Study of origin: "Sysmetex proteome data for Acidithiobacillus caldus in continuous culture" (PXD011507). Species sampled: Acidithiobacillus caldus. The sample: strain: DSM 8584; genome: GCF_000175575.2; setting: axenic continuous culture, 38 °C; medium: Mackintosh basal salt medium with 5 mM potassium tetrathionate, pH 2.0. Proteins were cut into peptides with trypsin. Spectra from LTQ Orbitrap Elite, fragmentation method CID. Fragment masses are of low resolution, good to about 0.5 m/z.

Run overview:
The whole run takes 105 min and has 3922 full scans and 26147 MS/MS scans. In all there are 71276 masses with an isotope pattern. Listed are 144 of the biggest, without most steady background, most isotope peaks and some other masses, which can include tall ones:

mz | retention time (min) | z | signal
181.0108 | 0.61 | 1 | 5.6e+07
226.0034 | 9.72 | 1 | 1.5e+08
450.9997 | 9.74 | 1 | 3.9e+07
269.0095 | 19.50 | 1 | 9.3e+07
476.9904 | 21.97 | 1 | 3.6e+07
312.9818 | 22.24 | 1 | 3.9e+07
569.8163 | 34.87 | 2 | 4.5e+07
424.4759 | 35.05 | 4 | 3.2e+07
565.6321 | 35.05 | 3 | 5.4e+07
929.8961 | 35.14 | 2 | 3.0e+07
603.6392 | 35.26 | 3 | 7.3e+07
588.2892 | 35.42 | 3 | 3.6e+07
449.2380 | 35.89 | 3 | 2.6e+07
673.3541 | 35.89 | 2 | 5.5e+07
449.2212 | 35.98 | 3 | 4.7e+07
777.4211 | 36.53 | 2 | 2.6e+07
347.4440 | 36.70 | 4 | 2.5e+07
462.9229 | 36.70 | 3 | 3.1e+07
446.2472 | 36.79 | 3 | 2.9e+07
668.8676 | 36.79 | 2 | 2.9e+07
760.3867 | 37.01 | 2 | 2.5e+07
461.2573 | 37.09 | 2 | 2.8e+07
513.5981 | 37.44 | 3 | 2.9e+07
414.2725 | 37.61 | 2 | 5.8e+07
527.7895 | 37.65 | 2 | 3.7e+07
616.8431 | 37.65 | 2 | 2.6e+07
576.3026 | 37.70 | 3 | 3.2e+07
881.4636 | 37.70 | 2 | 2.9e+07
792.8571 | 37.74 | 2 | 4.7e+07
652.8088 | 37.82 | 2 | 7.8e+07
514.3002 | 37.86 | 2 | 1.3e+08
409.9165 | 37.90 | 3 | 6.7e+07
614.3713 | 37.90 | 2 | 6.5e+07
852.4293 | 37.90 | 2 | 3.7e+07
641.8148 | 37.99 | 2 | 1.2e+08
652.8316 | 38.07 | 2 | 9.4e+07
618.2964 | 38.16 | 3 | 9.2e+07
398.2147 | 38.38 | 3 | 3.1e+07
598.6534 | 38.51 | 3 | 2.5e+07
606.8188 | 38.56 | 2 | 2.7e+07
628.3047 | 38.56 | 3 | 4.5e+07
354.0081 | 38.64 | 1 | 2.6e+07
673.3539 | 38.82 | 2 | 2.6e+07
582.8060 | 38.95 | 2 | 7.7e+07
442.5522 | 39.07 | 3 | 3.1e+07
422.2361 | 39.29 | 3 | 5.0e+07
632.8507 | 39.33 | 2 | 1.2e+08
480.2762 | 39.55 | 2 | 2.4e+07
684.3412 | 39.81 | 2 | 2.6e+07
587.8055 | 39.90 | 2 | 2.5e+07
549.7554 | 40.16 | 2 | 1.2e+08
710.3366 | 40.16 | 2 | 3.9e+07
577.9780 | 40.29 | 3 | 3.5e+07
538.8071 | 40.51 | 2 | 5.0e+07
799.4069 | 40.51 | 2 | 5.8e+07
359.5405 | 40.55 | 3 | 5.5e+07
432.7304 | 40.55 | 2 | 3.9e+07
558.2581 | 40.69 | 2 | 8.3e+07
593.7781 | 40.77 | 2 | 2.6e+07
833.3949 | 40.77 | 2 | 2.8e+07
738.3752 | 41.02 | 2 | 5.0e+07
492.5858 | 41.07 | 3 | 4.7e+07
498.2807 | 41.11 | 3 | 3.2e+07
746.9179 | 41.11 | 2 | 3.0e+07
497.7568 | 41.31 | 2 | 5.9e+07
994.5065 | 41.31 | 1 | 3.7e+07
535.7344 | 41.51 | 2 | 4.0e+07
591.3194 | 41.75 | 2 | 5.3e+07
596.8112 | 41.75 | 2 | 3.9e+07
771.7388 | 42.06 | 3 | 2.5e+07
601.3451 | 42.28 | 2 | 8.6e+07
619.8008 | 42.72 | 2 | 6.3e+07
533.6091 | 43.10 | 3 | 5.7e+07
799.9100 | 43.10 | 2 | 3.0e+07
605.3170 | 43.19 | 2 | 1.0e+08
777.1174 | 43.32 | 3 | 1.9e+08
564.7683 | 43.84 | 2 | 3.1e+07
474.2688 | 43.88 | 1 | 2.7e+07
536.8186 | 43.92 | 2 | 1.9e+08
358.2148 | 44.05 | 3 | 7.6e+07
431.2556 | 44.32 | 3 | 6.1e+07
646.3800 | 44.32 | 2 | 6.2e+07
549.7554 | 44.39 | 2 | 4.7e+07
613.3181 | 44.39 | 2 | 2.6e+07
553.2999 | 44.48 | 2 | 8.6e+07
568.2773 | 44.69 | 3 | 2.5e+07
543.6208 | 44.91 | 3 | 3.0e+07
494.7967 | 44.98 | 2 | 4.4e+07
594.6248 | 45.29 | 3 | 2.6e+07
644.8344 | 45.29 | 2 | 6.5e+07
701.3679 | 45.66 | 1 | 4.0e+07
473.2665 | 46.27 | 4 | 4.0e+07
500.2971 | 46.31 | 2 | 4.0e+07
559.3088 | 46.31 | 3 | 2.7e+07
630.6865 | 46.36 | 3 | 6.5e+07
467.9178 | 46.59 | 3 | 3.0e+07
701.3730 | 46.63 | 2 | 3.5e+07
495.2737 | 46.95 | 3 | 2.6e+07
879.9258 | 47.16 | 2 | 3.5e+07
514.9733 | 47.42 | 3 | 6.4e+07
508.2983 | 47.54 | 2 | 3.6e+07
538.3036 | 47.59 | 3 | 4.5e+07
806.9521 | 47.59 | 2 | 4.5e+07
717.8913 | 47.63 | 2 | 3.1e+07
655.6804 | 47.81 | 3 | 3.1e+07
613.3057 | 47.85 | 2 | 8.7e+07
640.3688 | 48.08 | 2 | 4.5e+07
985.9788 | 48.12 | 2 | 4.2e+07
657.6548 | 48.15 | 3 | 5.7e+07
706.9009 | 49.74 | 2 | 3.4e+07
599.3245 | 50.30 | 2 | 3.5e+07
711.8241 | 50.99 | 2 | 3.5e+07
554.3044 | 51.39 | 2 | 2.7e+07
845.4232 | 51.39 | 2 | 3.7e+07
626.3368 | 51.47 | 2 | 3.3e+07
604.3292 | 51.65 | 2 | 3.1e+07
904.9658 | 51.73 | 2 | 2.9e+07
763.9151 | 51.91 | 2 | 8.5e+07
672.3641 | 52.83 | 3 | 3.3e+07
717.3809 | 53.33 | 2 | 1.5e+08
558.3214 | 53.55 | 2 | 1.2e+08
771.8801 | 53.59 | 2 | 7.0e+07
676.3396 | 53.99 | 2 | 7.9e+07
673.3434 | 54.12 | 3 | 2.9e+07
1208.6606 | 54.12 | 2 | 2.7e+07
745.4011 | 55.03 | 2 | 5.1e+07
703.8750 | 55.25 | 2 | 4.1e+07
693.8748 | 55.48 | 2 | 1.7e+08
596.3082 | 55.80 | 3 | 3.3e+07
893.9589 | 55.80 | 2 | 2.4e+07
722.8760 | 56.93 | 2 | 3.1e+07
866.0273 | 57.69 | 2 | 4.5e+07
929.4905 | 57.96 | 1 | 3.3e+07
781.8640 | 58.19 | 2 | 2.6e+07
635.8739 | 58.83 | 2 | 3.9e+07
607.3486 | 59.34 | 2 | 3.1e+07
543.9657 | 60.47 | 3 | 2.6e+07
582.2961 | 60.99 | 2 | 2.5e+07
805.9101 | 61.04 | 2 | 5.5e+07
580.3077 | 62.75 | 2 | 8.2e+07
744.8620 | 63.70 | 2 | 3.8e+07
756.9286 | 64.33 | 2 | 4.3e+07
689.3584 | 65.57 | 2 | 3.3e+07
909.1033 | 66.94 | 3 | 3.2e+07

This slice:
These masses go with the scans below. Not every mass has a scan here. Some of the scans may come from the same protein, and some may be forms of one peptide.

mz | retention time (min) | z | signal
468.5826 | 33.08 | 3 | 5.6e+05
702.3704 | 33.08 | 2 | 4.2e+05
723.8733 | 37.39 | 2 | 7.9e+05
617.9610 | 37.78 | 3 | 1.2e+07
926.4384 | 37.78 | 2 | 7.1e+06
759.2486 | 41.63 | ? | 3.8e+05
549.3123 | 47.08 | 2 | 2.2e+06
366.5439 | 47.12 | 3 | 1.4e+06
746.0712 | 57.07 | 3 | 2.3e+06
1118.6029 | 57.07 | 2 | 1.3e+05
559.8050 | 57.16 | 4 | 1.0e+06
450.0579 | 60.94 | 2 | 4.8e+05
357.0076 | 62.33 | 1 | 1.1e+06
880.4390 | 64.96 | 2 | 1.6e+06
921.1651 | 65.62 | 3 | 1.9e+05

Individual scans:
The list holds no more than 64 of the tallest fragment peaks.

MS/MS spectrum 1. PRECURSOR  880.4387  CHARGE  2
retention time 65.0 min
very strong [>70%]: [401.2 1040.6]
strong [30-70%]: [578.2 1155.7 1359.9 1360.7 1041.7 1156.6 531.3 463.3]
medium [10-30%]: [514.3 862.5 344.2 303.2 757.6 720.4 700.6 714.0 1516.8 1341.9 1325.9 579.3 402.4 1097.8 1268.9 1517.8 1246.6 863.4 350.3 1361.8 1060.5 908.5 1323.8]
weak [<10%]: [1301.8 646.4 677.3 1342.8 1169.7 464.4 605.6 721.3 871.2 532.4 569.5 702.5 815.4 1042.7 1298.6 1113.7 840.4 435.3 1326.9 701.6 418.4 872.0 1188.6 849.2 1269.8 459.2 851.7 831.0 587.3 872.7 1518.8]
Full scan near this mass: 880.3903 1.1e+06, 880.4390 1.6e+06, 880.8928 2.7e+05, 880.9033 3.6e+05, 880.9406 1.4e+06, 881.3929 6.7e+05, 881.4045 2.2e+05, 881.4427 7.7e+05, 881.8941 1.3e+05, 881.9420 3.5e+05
Leading candidate: VFSTGIDPQDWIPER
Est. probability: 99%
From: Phospholipid-binding protein (BAE27_00820, A0A1E7YT17)
Peak labels: {"y3": 401.2, "y8": 1040.6, "y9++": 578.2, "y9": 1155.7, "b12": 1359.9, "b12 isotope": 1360.7, "y8 isotope": 1041.7, "y9 isotope": 1156.6, "y4": 514.3, "y13++": 757.6, "b7": 720.4, "y5": 700.6, "y12++": 714.0, "b12-H2O": 1341.9, "y11": 1325.9, "y3 isotope": 402.4, "y10": 1268.9, "b11": 1246.6, "b10": 1060.5, "b6": 605.6, "b7 isotope": 721.3, "b7-H2O": 702.5, "y6": 815.4, "b4": 435.3, "y11 isotope": 1326.9, "y5 isotope": 701.6, "b4-NH3": 418.4, "y10 isotope": 1269.8, "y14++": 831.0, "b6-H2O": 587.3}

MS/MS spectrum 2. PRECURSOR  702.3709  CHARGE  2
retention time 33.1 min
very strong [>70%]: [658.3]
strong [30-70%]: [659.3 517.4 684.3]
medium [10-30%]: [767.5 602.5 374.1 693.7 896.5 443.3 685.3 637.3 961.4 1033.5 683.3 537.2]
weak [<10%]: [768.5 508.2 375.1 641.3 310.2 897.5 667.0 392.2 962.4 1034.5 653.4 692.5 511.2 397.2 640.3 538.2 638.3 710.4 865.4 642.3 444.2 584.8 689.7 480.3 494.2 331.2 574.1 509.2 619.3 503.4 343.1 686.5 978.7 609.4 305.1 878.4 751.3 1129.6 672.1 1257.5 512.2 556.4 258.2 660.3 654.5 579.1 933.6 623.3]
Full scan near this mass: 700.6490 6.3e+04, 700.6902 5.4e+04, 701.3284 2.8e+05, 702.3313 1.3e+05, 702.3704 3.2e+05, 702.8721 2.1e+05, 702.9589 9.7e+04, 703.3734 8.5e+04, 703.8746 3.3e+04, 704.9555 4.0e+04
Leading candidate: AEGIHEGGPLPAGAK
Est. probability: 99%
From: Phospholipid-binding protein (BAE27_00820, A0A1E7YT17)
Peak labels: {"y14-H2O++": 658.3, "y11++": 517.4, "y9": 767.5, "y13++": 602.5, "precursor-H2O++": 693.7, "y10": 896.5, "y5": 443.3, "b6": 637.3, "b10": 961.4, "y11": 1033.5, "y9 isotope": 768.5, "b5": 508.2, "y10 isotope": 897.5, "y14++": 667.0, "b10 isotope": 962.4, "y11 isotope": 1034.5, "y7": 653.4, "b6 isotope": 638.3, "y8": 710.4, "y5 isotope": 444.2, "a5": 480.3, "b5 isotope": 509.2, "b6-H2O": 619.3, "a4": 343.1, "a6": 609.4, "y10-H2O": 878.4, "b8": 751.3, "b14": 1257.5, "y6": 556.4, "y7 isotope": 654.5}

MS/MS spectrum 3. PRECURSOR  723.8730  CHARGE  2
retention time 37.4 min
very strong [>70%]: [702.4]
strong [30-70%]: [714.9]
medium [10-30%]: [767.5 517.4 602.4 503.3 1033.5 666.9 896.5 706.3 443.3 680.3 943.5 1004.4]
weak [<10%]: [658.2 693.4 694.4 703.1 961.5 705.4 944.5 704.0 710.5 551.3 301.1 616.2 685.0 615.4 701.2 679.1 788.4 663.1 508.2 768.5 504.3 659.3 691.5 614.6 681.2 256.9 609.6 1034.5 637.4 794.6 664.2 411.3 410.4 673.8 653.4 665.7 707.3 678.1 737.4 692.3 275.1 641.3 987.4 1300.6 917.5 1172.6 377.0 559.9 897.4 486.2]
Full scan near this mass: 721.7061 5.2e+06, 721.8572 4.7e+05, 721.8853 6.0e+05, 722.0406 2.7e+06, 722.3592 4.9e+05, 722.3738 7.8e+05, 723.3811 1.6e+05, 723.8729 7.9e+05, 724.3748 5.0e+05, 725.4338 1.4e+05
Compared with scan 2, the neutral mass is about 43.00 Da heavier. Recurring here: that scan's y7, y8, y9, y10, y11, y11++, y13++ and y14++. Shifted by that mass: scan 2's b5 to 551.3, b6 to 680.3, b10 to 1004.4, b14 to 1300.6.
Leading candidate: [Carbamyl]-AEGIHEGGPLPAGAK
Est. probability: 85%
From: Phospholipid-binding protein (BAE27_00820, A0A1E7YT17)
Peak labels: {"precursor-H2O++": 714.9, "y9": 767.5, "y11++": 517.4, "y13++": 602.4, "y11": 1033.5, "y14++": 666.9, "y10": 896.5, "y5": 443.3, "b6": 680.3, "b10": 1004.4, "y8-NH3": 693.4, "y8": 710.5, "b5": 551.3, "b3": 301.1, "y9 isotope": 768.5, "b6 isotope": 681.2, "y11 isotope": 1034.5, "y7": 653.4, "b7": 737.4, "y3": 275.1, "b14": 1300.6, "b12": 1172.6, "y10 isotope": 897.4}

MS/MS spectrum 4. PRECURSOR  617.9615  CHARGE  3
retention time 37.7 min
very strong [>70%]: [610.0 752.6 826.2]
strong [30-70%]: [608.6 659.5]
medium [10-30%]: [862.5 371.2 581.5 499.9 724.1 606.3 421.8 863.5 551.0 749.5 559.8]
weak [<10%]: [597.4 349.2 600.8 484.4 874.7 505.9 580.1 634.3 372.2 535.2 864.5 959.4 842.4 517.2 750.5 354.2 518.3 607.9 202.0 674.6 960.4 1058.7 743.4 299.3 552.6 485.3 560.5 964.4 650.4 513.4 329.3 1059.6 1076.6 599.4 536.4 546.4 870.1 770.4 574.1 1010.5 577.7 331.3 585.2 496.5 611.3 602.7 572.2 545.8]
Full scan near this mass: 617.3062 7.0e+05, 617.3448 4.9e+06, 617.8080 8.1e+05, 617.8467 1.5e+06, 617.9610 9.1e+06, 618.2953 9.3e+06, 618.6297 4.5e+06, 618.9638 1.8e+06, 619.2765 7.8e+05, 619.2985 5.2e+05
Leading candidate: NSFGEVGYRPPEASADR
Est. probability: 99%
From: Phospholipid-binding protein (BAE27_00820, A0A1E7YT17)
Peak labels: {"y11++": 610.0, "y14++": 752.6, "y15++": 826.2, "y12++": 659.5, "y10++": 581.5, "y9++": 499.9, "y13++": 724.1, "a6": 606.3, "y8++": 421.8, "y15+++": 551.0, "b3": 349.2, "y11-H2O++": 600.8, "b9++": 505.9, "b6": 634.3, "b5": 535.2, "y8": 842.4, "b5-H2O": 517.2, "b2": 202.0, "b5 isotope": 536.4, "b9": 1010.5}

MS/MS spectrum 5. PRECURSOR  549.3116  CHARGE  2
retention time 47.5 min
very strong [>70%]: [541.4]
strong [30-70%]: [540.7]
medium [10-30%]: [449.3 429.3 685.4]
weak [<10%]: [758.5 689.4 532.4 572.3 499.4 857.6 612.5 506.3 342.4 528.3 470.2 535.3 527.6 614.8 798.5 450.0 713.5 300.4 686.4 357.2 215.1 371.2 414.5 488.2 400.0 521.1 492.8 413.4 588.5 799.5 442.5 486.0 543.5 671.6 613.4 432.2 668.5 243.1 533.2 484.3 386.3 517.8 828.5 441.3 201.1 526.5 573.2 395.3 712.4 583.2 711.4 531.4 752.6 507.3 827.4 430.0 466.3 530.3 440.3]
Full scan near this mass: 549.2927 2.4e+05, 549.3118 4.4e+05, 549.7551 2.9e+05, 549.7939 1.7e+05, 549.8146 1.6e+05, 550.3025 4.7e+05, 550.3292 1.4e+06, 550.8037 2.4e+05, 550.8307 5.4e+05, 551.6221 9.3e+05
Leading candidate: SLVLLMEHR
Est. probability: 98%
From: Phospholipid-binding protein (BAE27_00820, A0A1E7YT17)
Peak labels: {"precursor-H2O++": 540.7, "y7++": 449.3, "y5": 685.4, "a7": 758.5, "y4": 572.3, "y6": 798.5, "b3": 300.4, "y5 isotope": 686.4, "b4": 413.4, "y3": 441.3, "b2": 201.1, "b5": 526.5, "y4 isotope": 573.2, "b4-H2O": 395.3}

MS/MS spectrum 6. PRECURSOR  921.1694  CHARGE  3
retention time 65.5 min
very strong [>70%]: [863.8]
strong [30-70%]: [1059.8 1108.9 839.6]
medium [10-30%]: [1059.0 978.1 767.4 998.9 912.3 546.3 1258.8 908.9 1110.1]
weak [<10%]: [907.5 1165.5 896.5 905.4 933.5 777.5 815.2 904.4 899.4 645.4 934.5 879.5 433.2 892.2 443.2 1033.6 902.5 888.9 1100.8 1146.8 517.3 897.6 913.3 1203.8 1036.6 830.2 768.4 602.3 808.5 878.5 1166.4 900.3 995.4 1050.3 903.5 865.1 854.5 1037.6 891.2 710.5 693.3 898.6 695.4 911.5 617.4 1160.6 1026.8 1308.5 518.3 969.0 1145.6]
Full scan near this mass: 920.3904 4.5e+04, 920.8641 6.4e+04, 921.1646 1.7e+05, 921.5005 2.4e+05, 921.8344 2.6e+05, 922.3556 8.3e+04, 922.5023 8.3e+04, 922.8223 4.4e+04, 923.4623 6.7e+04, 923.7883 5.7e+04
Relative to scan 2, the neutral mass is about 1357.76 Da heavier. Recurring here: scan 2's y5, y8, y9, y10, y11 and y13++.
Leading candidate: VFWLVYDIPPKAEGIHEGGPLPAGAK
Est. probability: 99%
From: Phospholipid-binding protein (BAE27_00820, A0A1E7YT17)
Peak labels: {"y18++": 863.8, "y22++": 1108.9, "y24+++": 839.6, "y21++": 1059.0, "y9": 767.4, "b4": 546.3, "y23++": 1165.5, "y10": 896.5, "b7-H2O": 905.4, "b16++": 933.5, "y23+++": 777.5, "b5": 645.4, "b3": 433.2, "y5": 443.2, "y11": 1033.6, "y12": 1146.8, "y10 isotope": 897.6, "y13": 1203.8, "b8": 1036.6, "y9 isotope": 768.4, "y13++": 602.3, "y10-H2O": 878.5, "b15++": 865.1, "b8 isotope": 1037.6, "y8": 710.5}

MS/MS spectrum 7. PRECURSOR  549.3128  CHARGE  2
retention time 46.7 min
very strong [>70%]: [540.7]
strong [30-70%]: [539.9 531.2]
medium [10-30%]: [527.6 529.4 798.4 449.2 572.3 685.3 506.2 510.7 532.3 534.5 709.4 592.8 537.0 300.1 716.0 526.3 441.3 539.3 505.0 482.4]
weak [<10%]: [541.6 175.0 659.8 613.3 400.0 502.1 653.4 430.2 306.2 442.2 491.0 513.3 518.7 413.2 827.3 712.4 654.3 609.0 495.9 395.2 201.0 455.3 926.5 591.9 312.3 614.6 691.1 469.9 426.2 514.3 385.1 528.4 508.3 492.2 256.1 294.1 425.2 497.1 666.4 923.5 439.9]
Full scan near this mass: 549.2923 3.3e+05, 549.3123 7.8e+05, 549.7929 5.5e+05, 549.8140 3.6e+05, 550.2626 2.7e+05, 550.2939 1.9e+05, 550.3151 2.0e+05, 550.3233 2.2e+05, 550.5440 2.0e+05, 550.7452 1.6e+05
Same precursor as scan 5. The peaks in common include scan 5's b3, b4, b5, y3, y4, y5, y6 and y7++.
Leading candidate: SLVLLMEHR
Est. probability: 99%
From: Phospholipid-binding protein (BAE27_00820, A0A1E7YT17)
Peak labels: {"precursor-H2O++": 540.7, "y6": 798.4, "y7++": 449.2, "y4": 572.3, "y5": 685.3, "b3": 300.1, "b5": 526.3, "y3": 441.3, "y1": 175.0, "y6++": 400.0, "b4": 413.2, "b4-H2O": 395.2, "b2": 201.0, "y2": 312.3, "b5-H2O": 508.3, "y2-H2O": 294.1, "b8": 923.5}

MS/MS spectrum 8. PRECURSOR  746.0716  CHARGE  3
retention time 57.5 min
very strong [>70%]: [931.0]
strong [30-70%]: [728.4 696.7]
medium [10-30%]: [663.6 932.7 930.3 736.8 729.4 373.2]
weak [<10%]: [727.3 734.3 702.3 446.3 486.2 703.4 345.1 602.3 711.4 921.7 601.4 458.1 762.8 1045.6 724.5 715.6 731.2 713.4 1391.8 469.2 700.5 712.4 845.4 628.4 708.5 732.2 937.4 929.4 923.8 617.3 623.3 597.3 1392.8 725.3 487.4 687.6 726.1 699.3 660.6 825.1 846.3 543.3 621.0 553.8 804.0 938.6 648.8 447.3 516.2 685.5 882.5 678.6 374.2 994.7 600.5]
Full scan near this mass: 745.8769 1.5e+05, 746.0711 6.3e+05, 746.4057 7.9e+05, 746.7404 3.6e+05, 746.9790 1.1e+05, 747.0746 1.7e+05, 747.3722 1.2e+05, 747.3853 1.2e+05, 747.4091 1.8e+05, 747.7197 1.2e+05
Leading candidate: FTKPGGGVTPPIFWQHLPEK
Est. probability: 99%
From: Phospholipid-binding protein (BAE27_00820, A0A1E7YT17)
Peak labels: {"y17++": 931.0, "y11++": 696.7, "y18+++": 663.6, "b17++": 932.7, "y3": 373.2, "b8-NH3": 727.3, "y6-NH3 or b14-H2O++": 734.3, "a4": 446.3, "y4": 486.2, "y11": 1391.8, "b9": 845.4, "y7": 937.4, "y5": 623.3, "y11 isotope": 1392.8, "y14++": 825.1, "y3 isotope": 374.2, "y18++": 994.7}

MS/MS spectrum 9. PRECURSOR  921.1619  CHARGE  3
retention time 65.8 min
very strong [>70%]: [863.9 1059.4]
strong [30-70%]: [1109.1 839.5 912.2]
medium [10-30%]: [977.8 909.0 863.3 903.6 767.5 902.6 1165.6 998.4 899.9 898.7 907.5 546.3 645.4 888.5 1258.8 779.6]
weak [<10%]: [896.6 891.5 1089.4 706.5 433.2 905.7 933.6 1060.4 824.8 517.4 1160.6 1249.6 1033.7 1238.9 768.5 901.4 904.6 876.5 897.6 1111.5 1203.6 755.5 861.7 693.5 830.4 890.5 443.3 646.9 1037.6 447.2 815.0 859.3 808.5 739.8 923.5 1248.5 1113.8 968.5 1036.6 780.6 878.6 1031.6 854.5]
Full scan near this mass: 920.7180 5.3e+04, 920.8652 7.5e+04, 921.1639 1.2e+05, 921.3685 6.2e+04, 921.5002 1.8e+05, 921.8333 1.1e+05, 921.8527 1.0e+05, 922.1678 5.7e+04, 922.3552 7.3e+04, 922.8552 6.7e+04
The same precursor as scan 6 and at about the same time. Recurring here: that scan's y5, y9, y10, y11, y13, y18++, y21++ and y24+++.
Leading candidate: VFWLVYDIPPKAEGIHEGGPLPAGAK
Est. probability: 90%
From: Phospholipid-binding protein (BAE27_00820, A0A1E7YT17)
Peak labels: {"y18++": 863.9, "y21++": 1059.4, "y24+++": 839.5, "y20++": 977.8, "y9": 767.5, "b17++": 998.4, "b4": 546.3, "b5": 645.4, "y25+++": 888.5, "y10": 896.6, "y21+++ or b12-H2O++": 706.5, "b3": 433.2, "b16++": 933.6, "y11++": 517.4, "y11": 1033.7, "y9 isotope": 768.5, "y10 isotope": 897.6, "y13": 1203.6, "y5": 443.3, "y17++": 815.0, "b7": 923.5, "b8": 1036.6, "y10-H2O": 878.6}

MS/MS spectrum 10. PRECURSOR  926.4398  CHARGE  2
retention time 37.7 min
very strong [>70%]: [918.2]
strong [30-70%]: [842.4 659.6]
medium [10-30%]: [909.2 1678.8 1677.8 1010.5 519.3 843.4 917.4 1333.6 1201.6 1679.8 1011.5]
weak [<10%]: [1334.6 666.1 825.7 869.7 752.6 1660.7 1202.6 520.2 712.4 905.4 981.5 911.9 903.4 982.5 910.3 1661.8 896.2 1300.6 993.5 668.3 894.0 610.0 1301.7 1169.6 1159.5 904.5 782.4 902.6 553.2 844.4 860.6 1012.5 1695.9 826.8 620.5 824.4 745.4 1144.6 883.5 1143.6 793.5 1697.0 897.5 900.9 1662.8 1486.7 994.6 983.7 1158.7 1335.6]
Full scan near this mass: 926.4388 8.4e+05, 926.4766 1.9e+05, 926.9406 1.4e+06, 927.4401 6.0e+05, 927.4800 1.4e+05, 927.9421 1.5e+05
Same neutral mass as scan 4, in a different charge state and at about the same time. Shared peaks include that scan's b9, y8 and y12++.
Leading candidate: NSFGEVGYRPPEASADR
Est. probability: 99%
From: Phospholipid-binding protein (BAE27_00820, A0A1E7YT17)
Peak labels: {"y8": 842.4, "y12++": 659.6, "b16 isotope": 1678.8, "b16": 1677.8, "b9": 1010.5, "y5": 519.3, "y8 isotope": 843.4, "precursor-H2O++": 917.4, "b12": 1333.6, "y11-NH3": 1201.6, "b9 isotope": 1011.5, "b12 isotope": 1334.6, "b16-NH3": 1660.7, "y11-NH3 isotope": 1202.6, "y5 isotope": 520.2, "y9-NH3": 981.5, "b16-NH3 isotope": 1661.8, "y12-NH3": 1300.6, "b9-NH3": 993.5, "y12-NH3 isotope": 1301.7, "y8-H2O": 824.4, "y7": 745.4, "y10-NH3": 1144.6, "y10-H2O": 1143.6, "y14-NH3": 1486.7, "b9-NH3 isotope": 994.6}

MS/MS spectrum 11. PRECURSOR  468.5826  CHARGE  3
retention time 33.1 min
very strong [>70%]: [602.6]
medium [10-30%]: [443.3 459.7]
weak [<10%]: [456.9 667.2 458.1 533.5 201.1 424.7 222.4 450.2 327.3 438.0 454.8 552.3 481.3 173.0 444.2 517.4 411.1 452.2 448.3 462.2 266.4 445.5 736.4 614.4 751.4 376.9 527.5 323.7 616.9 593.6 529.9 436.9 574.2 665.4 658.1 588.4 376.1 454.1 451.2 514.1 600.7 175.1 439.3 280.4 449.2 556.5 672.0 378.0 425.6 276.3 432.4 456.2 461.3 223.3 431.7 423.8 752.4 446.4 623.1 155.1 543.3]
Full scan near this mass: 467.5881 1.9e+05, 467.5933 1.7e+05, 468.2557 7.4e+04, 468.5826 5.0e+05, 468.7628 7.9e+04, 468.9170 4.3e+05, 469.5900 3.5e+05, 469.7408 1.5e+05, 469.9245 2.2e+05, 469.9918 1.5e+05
The same neutral mass as scan 2, at another charge and at about the same time. Shared peaks include that scan's b8, y5, y11++ and y13++.
Leading candidate: AEGIHEGGPLPAGAK
Est. probability: 99%
From: Phospholipid-binding protein (BAE27_00820, A0A1E7YT17)
Peak labels: {"y13++": 602.6, "y5": 443.3, "b2": 201.1, "b9++": 424.7, "y7++": 327.3, "b10++": 481.3, "a2": 173.0, "y5 isotope": 444.2, "y11++": 517.4, "b8": 751.4, "b8 isotope": 752.4}

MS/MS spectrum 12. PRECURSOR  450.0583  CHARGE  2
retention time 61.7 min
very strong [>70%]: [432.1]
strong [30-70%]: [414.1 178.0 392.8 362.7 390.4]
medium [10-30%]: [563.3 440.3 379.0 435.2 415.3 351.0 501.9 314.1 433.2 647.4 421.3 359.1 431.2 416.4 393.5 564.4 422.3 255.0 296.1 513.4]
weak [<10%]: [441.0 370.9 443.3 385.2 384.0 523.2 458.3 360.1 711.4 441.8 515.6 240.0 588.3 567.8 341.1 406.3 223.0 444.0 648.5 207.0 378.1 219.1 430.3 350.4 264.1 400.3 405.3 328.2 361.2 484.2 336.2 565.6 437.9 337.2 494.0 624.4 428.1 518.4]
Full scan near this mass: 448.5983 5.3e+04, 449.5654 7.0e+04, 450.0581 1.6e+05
Leading candidate: unassigned

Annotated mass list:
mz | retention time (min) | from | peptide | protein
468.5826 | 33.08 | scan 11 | AEGIHEGGPLPAGAK | Phospholipid-binding protein (A0A1E7YT17)
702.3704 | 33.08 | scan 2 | AEGIHEGGPLPAGAK | Phospholipid-binding protein (A0A1E7YT17)
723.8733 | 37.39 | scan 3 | [Carbamyl]-AEGIHEGGPLPAGAK | Phospholipid-binding protein (A0A1E7YT17)
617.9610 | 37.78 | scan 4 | NSFGEVGYRPPEASADR | Phospholipid-binding protein (A0A1E7YT17)
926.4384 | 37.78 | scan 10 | NSFGEVGYRPPEASADR | Phospholipid-binding protein (A0A1E7YT17)
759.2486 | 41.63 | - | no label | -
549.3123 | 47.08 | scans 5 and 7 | SLVLLMEHR | Phospholipid-binding protein (A0A1E7YT17)
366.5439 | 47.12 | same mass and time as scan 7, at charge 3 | SLVLLMEHR | Phospholipid-binding protein (A0A1E7YT17)
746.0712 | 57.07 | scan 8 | FTKPGGGVTPPIFWQHLPEK | Phospholipid-binding protein (A0A1E7YT17)
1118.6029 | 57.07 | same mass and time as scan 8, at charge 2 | FTKPGGGVTPPIFWQHLPEK | Phospholipid-binding protein (A0A1E7YT17)
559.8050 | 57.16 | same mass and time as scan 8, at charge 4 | FTKPGGGVTPPIFWQHLPEK | Phospholipid-binding protein (A0A1E7YT17)
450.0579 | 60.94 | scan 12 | no label | -
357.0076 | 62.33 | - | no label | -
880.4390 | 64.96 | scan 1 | VFSTGIDPQDWIPER | Phospholipid-binding protein (A0A1E7YT17)
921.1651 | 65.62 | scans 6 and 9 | VFWLVYDIPPKAEGIHEGGPLPAGAK | Phospholipid-binding protein (A0A1E7YT17)

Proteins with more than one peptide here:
- Scans 1, 2, 3, 4, 5, 6, 7, 8, 9, 10 and 11: 6 peptides of Phospholipid-binding protein (BAE27_00820, A0A1E7YT17). These scans cover residues 7-41, 44-52, 60-85 and 89-105 of its 185 residues.